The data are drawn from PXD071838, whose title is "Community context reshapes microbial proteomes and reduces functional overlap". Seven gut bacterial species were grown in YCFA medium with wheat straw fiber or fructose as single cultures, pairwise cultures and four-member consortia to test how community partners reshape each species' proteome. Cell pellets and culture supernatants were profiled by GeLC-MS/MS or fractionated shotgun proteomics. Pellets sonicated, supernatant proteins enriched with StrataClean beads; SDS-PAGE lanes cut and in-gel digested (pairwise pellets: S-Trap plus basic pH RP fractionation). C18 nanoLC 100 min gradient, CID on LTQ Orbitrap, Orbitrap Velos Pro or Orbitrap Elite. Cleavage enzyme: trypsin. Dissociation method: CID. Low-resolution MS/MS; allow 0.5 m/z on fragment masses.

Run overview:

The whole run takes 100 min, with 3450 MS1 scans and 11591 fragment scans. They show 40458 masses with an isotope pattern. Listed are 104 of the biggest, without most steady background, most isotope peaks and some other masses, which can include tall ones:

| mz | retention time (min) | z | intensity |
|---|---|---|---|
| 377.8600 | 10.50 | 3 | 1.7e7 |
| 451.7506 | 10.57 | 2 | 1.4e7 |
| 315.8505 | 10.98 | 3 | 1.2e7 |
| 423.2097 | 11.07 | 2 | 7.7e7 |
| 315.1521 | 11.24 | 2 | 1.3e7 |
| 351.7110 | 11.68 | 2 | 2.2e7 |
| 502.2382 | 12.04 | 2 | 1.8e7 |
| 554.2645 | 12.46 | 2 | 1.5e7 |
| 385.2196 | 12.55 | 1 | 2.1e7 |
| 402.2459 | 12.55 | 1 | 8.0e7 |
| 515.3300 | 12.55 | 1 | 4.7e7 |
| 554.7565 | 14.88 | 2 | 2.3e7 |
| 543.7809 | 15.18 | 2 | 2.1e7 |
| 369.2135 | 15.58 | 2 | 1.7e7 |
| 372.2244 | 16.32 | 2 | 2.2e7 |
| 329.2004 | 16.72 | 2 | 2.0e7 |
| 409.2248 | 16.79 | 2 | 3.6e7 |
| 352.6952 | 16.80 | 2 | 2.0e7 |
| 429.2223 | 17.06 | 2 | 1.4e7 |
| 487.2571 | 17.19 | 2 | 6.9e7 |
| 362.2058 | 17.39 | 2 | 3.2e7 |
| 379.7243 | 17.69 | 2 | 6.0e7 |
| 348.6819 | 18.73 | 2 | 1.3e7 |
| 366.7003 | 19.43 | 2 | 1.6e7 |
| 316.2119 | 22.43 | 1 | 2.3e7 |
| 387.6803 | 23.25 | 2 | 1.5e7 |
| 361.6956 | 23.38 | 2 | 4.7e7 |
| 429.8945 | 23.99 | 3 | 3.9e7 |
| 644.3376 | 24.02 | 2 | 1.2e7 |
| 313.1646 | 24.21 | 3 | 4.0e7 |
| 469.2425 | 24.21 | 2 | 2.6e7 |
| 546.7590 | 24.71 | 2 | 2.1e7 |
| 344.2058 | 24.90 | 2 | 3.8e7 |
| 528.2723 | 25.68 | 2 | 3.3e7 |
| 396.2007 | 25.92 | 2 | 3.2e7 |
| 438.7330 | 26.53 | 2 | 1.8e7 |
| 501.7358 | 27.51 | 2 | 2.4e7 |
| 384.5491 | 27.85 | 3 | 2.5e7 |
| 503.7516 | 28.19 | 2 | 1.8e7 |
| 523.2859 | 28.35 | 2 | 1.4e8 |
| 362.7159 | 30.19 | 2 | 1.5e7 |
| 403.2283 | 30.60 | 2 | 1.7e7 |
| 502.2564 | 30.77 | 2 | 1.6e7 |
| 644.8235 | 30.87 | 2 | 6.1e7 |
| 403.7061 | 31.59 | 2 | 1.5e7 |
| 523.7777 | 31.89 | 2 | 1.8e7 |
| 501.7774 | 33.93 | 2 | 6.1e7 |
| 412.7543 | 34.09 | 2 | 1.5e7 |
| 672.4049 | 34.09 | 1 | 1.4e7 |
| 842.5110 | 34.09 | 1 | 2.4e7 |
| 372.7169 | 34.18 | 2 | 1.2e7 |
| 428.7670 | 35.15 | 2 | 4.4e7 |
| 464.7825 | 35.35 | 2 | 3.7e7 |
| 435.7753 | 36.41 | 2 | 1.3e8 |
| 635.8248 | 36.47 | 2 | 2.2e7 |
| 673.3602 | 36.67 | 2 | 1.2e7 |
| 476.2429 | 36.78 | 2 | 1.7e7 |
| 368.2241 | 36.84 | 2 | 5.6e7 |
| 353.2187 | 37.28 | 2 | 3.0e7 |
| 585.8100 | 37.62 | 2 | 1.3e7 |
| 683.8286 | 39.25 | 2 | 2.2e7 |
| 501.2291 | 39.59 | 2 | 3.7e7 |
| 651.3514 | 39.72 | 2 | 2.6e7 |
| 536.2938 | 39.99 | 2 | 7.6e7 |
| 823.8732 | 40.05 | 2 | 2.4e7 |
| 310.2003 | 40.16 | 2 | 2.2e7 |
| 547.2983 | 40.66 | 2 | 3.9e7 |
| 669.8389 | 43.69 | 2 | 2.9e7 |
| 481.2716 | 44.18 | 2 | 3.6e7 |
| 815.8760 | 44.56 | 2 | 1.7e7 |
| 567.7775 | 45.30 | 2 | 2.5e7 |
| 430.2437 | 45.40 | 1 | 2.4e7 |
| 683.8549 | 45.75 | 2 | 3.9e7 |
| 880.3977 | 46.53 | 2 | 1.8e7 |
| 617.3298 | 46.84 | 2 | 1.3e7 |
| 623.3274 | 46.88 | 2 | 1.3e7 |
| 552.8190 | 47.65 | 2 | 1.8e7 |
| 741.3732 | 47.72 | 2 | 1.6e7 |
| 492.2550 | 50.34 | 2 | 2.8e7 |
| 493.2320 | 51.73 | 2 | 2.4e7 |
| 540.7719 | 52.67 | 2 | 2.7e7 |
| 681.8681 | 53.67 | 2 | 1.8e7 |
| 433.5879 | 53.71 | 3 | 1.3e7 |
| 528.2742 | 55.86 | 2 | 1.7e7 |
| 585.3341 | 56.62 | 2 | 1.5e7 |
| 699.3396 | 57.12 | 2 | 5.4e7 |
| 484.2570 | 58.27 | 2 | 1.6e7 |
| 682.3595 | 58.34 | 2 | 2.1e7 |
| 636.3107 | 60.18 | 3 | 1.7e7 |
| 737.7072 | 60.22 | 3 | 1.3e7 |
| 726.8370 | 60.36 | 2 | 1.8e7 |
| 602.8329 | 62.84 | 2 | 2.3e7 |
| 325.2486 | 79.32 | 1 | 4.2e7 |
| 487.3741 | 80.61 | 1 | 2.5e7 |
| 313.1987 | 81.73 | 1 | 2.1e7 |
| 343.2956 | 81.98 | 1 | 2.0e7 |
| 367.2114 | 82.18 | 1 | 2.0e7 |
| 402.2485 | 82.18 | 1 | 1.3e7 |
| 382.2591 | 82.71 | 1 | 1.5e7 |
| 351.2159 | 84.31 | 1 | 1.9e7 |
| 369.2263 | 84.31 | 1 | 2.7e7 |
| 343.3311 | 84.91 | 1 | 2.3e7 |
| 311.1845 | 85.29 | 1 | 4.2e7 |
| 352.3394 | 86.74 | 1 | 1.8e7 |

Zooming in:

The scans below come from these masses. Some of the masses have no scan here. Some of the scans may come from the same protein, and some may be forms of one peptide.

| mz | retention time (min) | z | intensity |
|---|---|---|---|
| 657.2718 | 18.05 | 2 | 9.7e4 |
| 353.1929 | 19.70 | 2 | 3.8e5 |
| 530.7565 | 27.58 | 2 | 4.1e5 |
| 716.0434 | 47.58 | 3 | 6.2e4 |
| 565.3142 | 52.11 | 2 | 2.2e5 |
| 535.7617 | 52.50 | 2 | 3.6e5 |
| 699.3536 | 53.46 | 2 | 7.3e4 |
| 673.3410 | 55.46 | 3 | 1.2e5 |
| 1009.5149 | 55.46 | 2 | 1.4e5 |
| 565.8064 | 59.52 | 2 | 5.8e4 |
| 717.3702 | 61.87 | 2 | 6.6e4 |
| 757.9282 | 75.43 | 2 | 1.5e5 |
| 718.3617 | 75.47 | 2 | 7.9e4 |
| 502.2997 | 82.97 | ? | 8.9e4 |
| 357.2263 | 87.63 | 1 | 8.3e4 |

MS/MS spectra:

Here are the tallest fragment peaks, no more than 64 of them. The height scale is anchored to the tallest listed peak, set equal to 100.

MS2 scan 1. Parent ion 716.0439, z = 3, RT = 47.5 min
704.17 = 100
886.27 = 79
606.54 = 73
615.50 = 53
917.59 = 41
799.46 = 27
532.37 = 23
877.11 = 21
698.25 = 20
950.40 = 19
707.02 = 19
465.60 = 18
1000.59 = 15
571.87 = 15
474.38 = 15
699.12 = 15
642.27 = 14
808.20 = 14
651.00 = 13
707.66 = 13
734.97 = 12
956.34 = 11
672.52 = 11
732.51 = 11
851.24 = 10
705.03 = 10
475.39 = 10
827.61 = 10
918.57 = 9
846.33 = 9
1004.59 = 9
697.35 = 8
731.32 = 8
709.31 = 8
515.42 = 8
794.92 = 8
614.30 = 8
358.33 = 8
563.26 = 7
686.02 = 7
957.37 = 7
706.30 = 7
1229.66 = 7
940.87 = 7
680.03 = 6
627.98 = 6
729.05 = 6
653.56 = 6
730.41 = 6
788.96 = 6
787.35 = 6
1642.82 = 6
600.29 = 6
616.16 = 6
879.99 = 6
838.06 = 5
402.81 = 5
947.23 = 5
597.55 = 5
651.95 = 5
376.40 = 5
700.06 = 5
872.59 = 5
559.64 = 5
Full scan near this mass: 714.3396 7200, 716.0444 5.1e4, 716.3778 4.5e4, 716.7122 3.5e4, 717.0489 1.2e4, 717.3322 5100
Possible sequences:
* KLGAFGLTEPGAGTDAQGVQTK: high, 99%
From: Butyryl-CoA dehydrogenase (SAMN02745229_03520, A0A1M6DH61, Butyrivibrio fibrisolvens)
Fragment annotation: y3 = 376.40; y5 = 532.37; y7 = 731.32; y8 = 846.33; y9++ = 474.38; y10 = 1004.59; y13 = 1229.66; y13++ = 615.50; y14++ = 680.03; y15++ = 730.41; b9 = 917.59; b12++ = 571.87; b13++ = 600.29; b14++ = 651.00; b17++ = 808.20; b19++ = 886.27; b20++ = 950.40; y3-H2O = 358.33; y5-NH3 = 515.42; y13-H2O++ = 606.54; y18-H2O++ = 879.99; b16-H2O++ = 734.97; b18-H2O++ = 827.61; b19-H2O++ = 877.11; b21++ or y21-H2O++ = 1000.59; b9 13C = 918.57

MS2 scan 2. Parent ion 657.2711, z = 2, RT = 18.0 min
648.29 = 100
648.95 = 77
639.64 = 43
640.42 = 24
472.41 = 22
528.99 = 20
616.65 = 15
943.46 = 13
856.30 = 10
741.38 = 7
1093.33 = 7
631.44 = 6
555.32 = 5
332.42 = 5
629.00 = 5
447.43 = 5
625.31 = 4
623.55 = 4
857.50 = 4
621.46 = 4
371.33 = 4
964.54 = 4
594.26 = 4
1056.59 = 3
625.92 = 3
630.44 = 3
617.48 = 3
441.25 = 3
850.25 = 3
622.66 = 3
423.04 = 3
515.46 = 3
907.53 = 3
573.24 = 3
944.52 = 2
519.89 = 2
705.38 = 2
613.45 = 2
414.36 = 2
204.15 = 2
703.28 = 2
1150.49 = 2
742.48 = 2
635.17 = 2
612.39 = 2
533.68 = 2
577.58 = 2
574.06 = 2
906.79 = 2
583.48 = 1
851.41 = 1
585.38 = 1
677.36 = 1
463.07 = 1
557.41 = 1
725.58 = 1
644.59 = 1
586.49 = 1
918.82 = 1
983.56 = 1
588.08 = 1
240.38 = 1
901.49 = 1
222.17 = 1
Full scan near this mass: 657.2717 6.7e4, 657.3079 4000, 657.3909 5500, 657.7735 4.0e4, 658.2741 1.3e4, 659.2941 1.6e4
Possible sequences:
* QELSDM(+15.99)M(+15.99)DQGK: high, 99%
From: Beta-glucosidase (SAMN02745229_02989, A0A1M6ANQ8, Butyrivibrio fibrisolvens)
Fragment annotation: y3 = 332.42; y4 = 447.43; y5 = 594.26; y6 = 741.38; y7 = 856.30; y8 = 943.46; y8++ = 472.41; y9 = 1056.59; y9++ = 528.99; b3 = 371.33; b5 = 573.24; b4-NH3 = 441.25; b5-H2O = 555.32; b8-H2O = 964.54; p-H2O++ = 648.29; y6 13C = 742.48; y7 13C = 857.50; y8 13C = 944.52

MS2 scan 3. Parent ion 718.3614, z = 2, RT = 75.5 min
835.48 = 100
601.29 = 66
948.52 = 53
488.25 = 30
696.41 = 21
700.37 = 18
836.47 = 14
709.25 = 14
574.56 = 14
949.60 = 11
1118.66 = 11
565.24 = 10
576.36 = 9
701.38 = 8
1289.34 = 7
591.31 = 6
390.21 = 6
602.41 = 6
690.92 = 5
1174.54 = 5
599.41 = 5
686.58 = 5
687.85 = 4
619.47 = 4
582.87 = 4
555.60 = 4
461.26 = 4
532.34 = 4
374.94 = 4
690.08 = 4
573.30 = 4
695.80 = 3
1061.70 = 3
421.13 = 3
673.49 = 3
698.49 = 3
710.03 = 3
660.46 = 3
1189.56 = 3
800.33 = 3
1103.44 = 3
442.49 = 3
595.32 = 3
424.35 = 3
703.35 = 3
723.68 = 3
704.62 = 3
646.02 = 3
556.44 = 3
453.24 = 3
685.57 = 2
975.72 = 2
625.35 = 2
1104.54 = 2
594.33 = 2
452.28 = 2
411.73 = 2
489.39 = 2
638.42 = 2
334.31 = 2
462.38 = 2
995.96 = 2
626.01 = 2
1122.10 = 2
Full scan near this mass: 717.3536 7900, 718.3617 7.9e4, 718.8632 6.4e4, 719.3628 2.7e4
Possible sequences:
* DMAGLLLPYEADK: high, 99%
From: Oxaloacetate decarboxylase, alpha subunit (SAMN02745229_02299, A0A1M5ZJA4, Butyrivibrio fibrisolvens)
Fragment annotation: y5 = 625.35; y7 = 835.48; y8 = 948.52; y9 = 1061.70; y10 = 1118.66; y11 = 1189.56; y11++ = 595.32; b5 = 488.25; b6 = 601.29; b10 = 1103.44; b11 = 1174.54; b7-H2O = 696.41; a6 = 573.30; p-H2O++ = 709.25; b5 13C = 489.39; b6 13C = 602.41; y7 13C = 836.47; y8 13C = 949.60; b10 13C = 1104.54

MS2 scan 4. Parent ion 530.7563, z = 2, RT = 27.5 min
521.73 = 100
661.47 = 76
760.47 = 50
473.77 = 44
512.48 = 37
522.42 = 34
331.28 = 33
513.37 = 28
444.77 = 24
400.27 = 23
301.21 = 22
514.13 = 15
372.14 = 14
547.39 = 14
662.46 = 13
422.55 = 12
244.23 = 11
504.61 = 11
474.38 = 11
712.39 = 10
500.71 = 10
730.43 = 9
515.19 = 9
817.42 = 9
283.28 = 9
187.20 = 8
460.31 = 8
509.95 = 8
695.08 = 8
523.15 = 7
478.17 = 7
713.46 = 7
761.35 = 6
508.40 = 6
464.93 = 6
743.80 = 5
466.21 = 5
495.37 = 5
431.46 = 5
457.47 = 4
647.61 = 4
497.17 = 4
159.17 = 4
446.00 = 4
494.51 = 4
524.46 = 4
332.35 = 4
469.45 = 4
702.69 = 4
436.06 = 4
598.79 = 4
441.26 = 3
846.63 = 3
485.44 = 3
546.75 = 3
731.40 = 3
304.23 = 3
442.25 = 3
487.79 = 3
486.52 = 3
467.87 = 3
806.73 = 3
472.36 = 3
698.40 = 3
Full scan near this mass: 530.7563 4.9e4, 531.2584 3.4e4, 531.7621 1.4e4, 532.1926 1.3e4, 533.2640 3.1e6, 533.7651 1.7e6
Possible sequences:
* GGWVNSESPK: high, 99%
From: Beta-glucosidase (SAMN02745229_02989, A0A1M6ANQ8, Butyrivibrio fibrisolvens)
Fragment annotation: y2 = 244.23; y3 = 331.28; y4 = 460.31; y5 = 547.39; y6 = 661.47; y7 = 760.47; y8++ = 473.77; b3 = 301.21; b4 = 400.27; b7 = 730.43; b8 = 817.42; b3-H2O = 283.28; b7-H2O = 712.39; p-H2O++ = 521.73; imm W = 159.17; y6 13C = 662.46; b7 13C = 731.40; y7 13C = 761.35

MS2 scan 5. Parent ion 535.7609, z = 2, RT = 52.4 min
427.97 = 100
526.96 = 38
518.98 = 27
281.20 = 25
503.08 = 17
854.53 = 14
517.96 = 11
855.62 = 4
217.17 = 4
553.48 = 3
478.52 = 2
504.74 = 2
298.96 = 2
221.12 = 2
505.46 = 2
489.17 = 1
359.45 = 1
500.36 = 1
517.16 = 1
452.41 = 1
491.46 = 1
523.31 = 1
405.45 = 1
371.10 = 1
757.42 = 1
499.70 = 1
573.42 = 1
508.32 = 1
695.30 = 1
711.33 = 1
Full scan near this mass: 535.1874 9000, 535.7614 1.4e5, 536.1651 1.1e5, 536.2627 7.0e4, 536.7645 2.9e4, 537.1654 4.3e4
Possible sequences:
* DTPGFTFGTK: high, 99%
From: Butyryl-CoA dehydrogenase (SAMN02745229_03520, A0A1M6DH61, Butyrivibrio fibrisolvens)
Fragment annotation: y5 = 553.48; y8 = 854.53; y8++ = 427.97; y9++ = 478.52; b2 = 217.17; p-H2O++ = 526.96; y8 13C = 855.62

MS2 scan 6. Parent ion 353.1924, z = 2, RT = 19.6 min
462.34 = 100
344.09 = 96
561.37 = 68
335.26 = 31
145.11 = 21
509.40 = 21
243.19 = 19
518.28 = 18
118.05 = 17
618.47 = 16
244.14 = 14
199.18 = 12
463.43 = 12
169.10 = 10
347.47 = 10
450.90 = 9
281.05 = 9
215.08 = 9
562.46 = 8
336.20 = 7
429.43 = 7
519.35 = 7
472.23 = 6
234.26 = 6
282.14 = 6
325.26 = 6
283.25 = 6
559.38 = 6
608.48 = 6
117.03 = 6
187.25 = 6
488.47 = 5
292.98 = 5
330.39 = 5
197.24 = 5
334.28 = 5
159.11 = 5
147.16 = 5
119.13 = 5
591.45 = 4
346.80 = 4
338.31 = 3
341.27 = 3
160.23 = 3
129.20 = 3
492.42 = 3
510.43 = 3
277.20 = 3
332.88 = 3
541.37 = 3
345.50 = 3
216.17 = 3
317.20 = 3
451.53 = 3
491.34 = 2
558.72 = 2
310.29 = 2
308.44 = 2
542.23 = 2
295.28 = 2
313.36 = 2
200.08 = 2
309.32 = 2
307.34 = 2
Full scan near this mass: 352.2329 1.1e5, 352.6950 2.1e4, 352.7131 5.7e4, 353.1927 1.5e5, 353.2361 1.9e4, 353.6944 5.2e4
Possible sequences:
* SGVDLSK: high, 99%
From: Oxaloacetate decarboxylase, alpha subunit (SAMN02745229_02299, A0A1M5ZJA4, Butyrivibrio fibrisolvens)
Fragment annotation: y1 = 147.16; y2 = 234.26; y3 = 347.47; y4 = 462.34; y5 = 561.37; y6 = 618.47; b2 = 145.11; b3 = 244.14; b5 = 472.23; b6 = 559.38; y1-H2O = 129.20; b4-H2O = 341.27; b6-H2O = 541.37; a2 = 117.03; p-H2O++ = 344.09; y4 13C = 463.43; y5 13C = 562.46

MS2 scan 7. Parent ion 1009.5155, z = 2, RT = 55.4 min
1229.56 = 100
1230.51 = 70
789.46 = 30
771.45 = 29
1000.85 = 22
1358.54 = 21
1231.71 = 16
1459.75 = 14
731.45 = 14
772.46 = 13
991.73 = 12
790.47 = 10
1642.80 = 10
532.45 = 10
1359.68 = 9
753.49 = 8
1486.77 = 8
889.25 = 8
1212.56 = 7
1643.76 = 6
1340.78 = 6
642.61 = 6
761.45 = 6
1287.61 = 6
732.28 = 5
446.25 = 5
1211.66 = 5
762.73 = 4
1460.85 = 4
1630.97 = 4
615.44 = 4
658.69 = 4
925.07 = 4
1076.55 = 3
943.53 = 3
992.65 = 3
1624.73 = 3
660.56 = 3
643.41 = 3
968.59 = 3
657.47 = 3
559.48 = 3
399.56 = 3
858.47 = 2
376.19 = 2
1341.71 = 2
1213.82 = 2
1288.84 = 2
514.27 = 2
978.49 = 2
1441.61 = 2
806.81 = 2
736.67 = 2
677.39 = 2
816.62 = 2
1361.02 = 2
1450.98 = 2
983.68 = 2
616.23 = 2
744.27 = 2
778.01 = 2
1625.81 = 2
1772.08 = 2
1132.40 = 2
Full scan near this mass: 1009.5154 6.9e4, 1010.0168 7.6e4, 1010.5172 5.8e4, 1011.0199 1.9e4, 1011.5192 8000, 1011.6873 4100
Against scan 1, this peptide measures about 128.09 Da lighter. The peaks in common include scan 1's y3, y5, y7, y13 and y13++. Shifted by that mass: that scan's b9 to 789.46 (b8 here).
Possible sequences:
* LGAFGLTEPGAGTDAQGVQTK: high, 99%
From: Butyryl-CoA dehydrogenase (SAMN02745229_03520, A0A1M6DH61, Butyrivibrio fibrisolvens)
Fragment annotation: y3 = 376.19; y5 = 532.45; y7 = 731.45; y13 = 1229.56; y13++ = 615.44; y15 = 1459.75; b5 = 446.25; b6 = 559.48; b8 = 789.46; b10 = 943.53; b14 = 1287.61; b16 = 1486.77; b18 = 1642.80; y5-H2O = 514.27; y13-H2O = 1211.66; y13-NH3 = 1212.56; b8-H2O = 771.45; b18-H2O = 1624.73; a8 = 761.45; a9 = 858.47; y14 or b15 = 1358.54; p-H2O++ = 1000.85; y7 13C = 732.28; b8-H2O 13C = 772.46; b8 13C = 790.47; y13 13C = 1230.51; y15 13C = 1460.85; b18 13C = 1643.76

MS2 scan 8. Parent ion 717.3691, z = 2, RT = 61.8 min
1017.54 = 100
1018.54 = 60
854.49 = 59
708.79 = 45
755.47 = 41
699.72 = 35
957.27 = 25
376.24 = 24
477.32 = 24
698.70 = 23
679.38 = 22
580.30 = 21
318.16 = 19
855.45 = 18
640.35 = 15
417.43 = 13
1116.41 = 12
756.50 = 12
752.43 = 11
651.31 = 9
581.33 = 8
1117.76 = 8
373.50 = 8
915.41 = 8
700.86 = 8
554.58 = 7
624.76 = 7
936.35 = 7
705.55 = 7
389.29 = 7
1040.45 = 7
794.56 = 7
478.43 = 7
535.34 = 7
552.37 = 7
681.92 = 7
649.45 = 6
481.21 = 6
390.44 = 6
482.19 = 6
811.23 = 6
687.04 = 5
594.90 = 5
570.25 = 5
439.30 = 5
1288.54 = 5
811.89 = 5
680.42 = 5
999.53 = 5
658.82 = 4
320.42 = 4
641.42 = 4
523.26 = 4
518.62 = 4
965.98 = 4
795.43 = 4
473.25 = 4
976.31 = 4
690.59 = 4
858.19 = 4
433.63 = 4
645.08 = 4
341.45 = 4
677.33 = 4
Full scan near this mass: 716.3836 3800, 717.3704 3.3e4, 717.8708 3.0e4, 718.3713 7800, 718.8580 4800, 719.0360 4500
Possible sequences:
* FGLVYVDYTTQK: high, 99%
From: Beta-glucosidase (SAMN02745229_02989, A0A1M6ANQ8, Butyrivibrio fibrisolvens)
Fragment annotation: y3 = 376.24; y4 = 477.32; y5 = 640.35; y6 = 755.47; y7 = 854.49; y8 = 1017.54; y9 = 1116.41; b3 = 318.16; b4 = 417.43; b5 = 580.30; b6 = 679.38; b7 = 794.56; y8-H2O = 999.53; b9-H2O = 1040.45; a4 = 389.29; a5 = 552.37; p-H2O++ = 708.79; y4 13C = 478.43; b5 13C = 581.33; y5 13C = 641.42; b6 13C = 680.42; y6 13C = 756.50; b7 13C = 795.43; y7 13C = 855.45; y8 13C = 1018.54

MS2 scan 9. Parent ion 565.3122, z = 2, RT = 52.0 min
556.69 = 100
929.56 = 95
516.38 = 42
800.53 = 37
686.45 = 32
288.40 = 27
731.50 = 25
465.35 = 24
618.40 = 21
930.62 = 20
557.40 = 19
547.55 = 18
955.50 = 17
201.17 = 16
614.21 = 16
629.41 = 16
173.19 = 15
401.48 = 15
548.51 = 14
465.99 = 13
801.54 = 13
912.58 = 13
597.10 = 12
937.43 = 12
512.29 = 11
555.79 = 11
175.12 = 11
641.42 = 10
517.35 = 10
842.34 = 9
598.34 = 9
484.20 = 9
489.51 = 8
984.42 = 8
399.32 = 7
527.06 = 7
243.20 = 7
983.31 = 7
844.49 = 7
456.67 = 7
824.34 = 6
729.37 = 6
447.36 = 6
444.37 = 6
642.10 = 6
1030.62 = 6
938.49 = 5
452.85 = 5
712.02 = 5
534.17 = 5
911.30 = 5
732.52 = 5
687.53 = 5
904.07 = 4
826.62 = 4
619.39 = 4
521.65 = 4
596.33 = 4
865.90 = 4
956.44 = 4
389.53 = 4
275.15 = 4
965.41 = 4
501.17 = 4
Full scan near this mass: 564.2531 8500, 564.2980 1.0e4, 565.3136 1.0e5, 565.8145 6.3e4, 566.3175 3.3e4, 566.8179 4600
Possible sequences:
* SIENGIDIIR: high, 99%
From: Oxaloacetate decarboxylase, alpha subunit (SAMN02745229_02299, A0A1M5ZJA4, Butyrivibrio fibrisolvens)
Fragment annotation: y1 = 175.12; y3 = 401.48; y4 = 516.38; y5 = 629.41; y6 = 686.45; y7 = 800.53; y8 = 929.56; y8++ = 465.35; b2 = 201.17; b4 = 444.37; b5 = 501.17; b6 = 614.21; b7 = 729.37; b8 = 842.34; b9 = 955.50; y8-NH3 = 912.58; b5-NH3 = 484.20; b6-H2O = 596.33; a2 = 173.19; p-H2O++ = 556.69; y4 13C = 517.35; y6 13C = 687.53; y7 13C = 801.54; y8 13C = 930.62; b9 13C = 956.44

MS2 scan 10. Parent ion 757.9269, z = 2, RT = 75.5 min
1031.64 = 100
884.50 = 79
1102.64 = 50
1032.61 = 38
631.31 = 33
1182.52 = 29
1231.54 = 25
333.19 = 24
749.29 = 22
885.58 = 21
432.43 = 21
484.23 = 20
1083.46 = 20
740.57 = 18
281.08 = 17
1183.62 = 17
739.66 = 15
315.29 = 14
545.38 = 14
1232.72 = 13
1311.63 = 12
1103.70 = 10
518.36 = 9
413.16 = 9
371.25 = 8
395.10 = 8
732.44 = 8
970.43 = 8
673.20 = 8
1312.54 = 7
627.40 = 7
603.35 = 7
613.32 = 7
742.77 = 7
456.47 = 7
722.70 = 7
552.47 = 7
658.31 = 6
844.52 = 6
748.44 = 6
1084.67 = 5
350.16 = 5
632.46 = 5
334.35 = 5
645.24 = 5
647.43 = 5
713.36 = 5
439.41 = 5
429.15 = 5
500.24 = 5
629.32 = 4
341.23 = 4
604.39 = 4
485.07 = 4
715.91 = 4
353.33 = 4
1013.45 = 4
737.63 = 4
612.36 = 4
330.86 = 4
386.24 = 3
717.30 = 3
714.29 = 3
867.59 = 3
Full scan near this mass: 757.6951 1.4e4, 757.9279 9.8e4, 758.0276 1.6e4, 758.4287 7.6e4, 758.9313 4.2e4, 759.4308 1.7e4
Possible sequences:
* LGIQ(+0.98)AFEPILVQ(+0.98)GK: high, 98%
From: DNA-directed RNA polymerase subunit beta' (rpoC, C6LGX5, Marvinbryantia formatexigens)
Fragment annotation: y3 = 333.19; y4 = 432.43; y5 = 545.38; y6 = 658.31; y8 = 884.50; y9 = 1031.64; y10 = 1102.64; y11 = 1231.54; b4 = 413.16; b5 = 484.23; b6 = 631.31; b9 = 970.43; b10 = 1083.46; b11 = 1182.52; b12 = 1311.63; y8-NH3 = 867.59; y9-H2O = 1013.45; b4-H2O = 395.10; b6-H2O = 613.32; a6 = 603.35; a7 = 732.44; b5 13C = 485.07; b6 13C = 632.46; y8 13C = 885.58; y9 13C = 1032.61; y10 13C = 1103.70; b11 13C = 1183.62; y11 13C = 1232.72; b12 13C = 1312.54

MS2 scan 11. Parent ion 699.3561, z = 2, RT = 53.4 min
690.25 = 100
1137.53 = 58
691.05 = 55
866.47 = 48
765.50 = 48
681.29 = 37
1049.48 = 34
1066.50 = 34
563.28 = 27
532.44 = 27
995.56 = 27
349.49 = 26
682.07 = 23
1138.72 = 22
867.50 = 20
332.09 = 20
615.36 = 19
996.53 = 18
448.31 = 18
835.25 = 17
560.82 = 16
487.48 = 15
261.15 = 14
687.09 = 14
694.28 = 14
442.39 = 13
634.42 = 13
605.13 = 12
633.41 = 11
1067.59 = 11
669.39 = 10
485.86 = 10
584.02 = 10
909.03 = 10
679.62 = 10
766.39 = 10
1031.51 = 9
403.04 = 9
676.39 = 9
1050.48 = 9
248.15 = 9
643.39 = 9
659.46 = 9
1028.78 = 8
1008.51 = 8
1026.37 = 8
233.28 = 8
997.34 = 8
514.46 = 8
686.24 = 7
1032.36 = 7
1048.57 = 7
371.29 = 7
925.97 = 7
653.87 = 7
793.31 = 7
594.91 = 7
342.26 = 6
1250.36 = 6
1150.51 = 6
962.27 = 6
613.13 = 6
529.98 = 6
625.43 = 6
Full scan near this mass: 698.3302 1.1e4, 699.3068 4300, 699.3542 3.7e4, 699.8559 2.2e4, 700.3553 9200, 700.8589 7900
Possible sequences:
* LFAAETAMDVTTK: high, 99%
From: Butyryl-CoA dehydrogenase (SAMN02745229_03520, A0A1M6DH61, Butyrivibrio fibrisolvens)
Fragment annotation: y2 = 248.15; y4 = 448.31; y5 = 563.28; y6 = 694.28; y7 = 765.50; y8 = 866.47; y9 = 995.56; y10 = 1066.50; y11 = 1137.53; b2 = 261.15; b4 = 403.04; b5 = 532.44; b6 = 633.41; b8 = 835.25; b10 = 1049.48; b11 = 1150.51; y10-H2O = 1048.57; b5-H2O = 514.46; b6-H2O = 615.36; b7-H2O = 686.24; b10-H2O = 1031.51; a2 = 233.28; b3 or y3-NH3 = 332.09; y6-H2O or a7 = 676.39; p-H2O++ = 690.25; y7 13C = 766.39; y8 13C = 867.50; y9 13C = 996.53; b10-H2O 13C = 1032.36; b10 13C = 1050.48; y10 13C = 1067.59; y11 13C = 1138.72

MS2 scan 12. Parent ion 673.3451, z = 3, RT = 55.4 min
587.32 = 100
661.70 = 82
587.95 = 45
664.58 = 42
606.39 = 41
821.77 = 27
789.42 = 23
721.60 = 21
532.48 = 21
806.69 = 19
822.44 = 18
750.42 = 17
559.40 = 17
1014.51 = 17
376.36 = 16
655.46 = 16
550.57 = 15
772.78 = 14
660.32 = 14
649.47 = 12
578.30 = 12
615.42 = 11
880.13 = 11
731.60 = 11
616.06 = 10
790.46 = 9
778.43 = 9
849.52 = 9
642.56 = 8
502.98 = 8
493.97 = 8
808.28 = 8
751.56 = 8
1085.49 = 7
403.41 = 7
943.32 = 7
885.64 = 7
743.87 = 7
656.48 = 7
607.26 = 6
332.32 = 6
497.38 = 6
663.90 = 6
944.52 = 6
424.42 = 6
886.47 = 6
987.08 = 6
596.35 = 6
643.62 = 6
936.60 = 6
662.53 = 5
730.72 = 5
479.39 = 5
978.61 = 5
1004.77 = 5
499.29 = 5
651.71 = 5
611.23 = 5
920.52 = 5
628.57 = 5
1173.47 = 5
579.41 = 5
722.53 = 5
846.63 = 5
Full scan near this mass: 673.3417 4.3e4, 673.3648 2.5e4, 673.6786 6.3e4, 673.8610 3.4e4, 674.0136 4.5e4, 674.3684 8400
The same neutral mass as scan 7, in a different charge state and at about the same time. The peaks in common include scan 7's b6, b8, y3, y5, y7 and y13++.
Possible sequences:
* LGAFGLTEPGAGTDAQGVQTK: high, 99%
From: Butyryl-CoA dehydrogenase (SAMN02745229_03520, A0A1M6DH61, Butyrivibrio fibrisolvens)
Fragment annotation: y3 = 376.36; y5 = 532.48; y7 = 731.60; y8 = 846.63; y10++ = 502.98; y13++ = 615.42; b6 = 559.40; b8 = 789.42; b11 = 1014.51; b16++ = 743.87; b17++ = 772.78; b18++ = 821.77; b20++ = 936.60; y13-H2O++ = 606.39; y15-H2O++ = 721.60; y18-H2O++ = 880.13; y6 or b7 = 660.32; b8 13C = 790.46

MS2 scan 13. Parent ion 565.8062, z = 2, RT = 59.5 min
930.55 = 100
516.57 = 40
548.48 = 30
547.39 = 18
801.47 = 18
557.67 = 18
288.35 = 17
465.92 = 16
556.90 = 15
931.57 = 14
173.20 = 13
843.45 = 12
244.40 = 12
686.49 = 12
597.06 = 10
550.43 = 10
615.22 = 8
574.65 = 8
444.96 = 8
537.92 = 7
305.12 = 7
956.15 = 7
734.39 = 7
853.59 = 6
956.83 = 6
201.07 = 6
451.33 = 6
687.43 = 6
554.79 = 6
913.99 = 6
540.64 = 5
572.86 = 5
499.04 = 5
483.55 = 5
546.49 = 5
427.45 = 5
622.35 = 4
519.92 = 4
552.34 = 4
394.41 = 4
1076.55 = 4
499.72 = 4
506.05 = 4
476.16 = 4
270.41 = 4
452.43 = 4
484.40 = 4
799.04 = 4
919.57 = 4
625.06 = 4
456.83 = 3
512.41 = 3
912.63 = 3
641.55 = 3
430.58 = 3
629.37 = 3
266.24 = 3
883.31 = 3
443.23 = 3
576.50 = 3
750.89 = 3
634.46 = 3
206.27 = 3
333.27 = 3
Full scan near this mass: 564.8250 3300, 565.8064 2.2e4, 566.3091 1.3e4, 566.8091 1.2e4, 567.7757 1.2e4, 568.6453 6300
Compared with scan 9, this peptide measures about 0.99 Da heavier. The peaks in common include scan 9's b2, y4, y5 and y6.
Possible sequences:
* SIEN(+0.98)GIDIIR: high, 99%
From: Oxaloacetate decarboxylase, alpha subunit (SAMN02745229_02299, A0A1M5ZJA4, Butyrivibrio fibrisolvens)
Fragment annotation: y2 = 288.35; y4 = 516.57; y5 = 629.37; y6 = 686.49; y7 = 801.47; y8 = 930.55; y8++ = 465.92; b2 = 201.07; b6 = 615.22; b8 = 843.45; y8-H2O = 912.63; a2 = 173.20; p-H2O++ = 556.90; p-NH3++ = 557.67; y6 13C = 687.43; y8 13C = 931.57

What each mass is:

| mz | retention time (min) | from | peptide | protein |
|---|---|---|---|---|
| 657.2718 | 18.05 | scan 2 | QELSDM(+15.99)M(+15.99)DQGK | Beta-glucosidase (A0A1M6ANQ8) |
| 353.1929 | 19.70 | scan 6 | SGVDLSK | Oxaloacetate decarboxylase, alpha subunit (A0A1M5ZJA4) |
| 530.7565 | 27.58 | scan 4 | GGWVNSESPK | Beta-glucosidase (A0A1M6ANQ8) |
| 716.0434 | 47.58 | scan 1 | KLGAFGLTEPGAGTDAQGVQTK | Butyryl-CoA dehydrogenase (A0A1M6DH61) |
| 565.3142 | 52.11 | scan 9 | SIENGIDIIR | Oxaloacetate decarboxylase, alpha subunit (A0A1M5ZJA4) |
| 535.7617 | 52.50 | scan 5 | DTPGFTFGTK | Butyryl-CoA dehydrogenase (A0A1M6DH61) |
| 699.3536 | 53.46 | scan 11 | LFAAETAMDVTTK | Butyryl-CoA dehydrogenase (A0A1M6DH61) |
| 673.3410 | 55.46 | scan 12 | LGAFGLTEPGAGTDAQGVQTK | Butyryl-CoA dehydrogenase (A0A1M6DH61) |
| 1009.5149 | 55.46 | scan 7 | LGAFGLTEPGAGTDAQGVQTK | Butyryl-CoA dehydrogenase (A0A1M6DH61) |
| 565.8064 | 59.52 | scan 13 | SIEN(+0.98)GIDIIR | Oxaloacetate decarboxylase, alpha subunit (A0A1M5ZJA4) |
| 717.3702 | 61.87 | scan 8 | FGLVYVDYTTQK | Beta-glucosidase (A0A1M6ANQ8) |
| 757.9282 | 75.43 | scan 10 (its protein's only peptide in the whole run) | LGIQ(+0.98)AFEPILVQ(+0.98)GK | rpoC (rests on one peptide) |
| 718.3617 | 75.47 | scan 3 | DMAGLLLPYEADK | Oxaloacetate decarboxylase, alpha subunit (A0A1M5ZJA4) |
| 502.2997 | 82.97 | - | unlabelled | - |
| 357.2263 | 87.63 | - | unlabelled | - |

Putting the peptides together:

- Scans 1, 5, 7, 11 and 12: 4 peptides of Butyryl-CoA dehydrogenase (SAMN02745229_03520, A0A1M6DH61, Butyrivibrio fibrisolvens). These scans cover residues 119-140, 196-205 and 328-340 of its 386 residues.
- Scans 2, 4 and 8: 3 peptides of Beta-glucosidase (SAMN02745229_02989, A0A1M6ANQ8, Butyrivibrio fibrisolvens). These scans cover residues 127-136, 418-429 and 592-602 of its 765 residues.
- Scans 3, 6, 9 and 13: 3 peptides of Oxaloacetate decarboxylase, alpha subunit (SAMN02745229_02299, A0A1M5ZJA4, Butyrivibrio fibrisolvens). These scans cover residues 110-119, 180-192 and 454-460 of its 470 residues.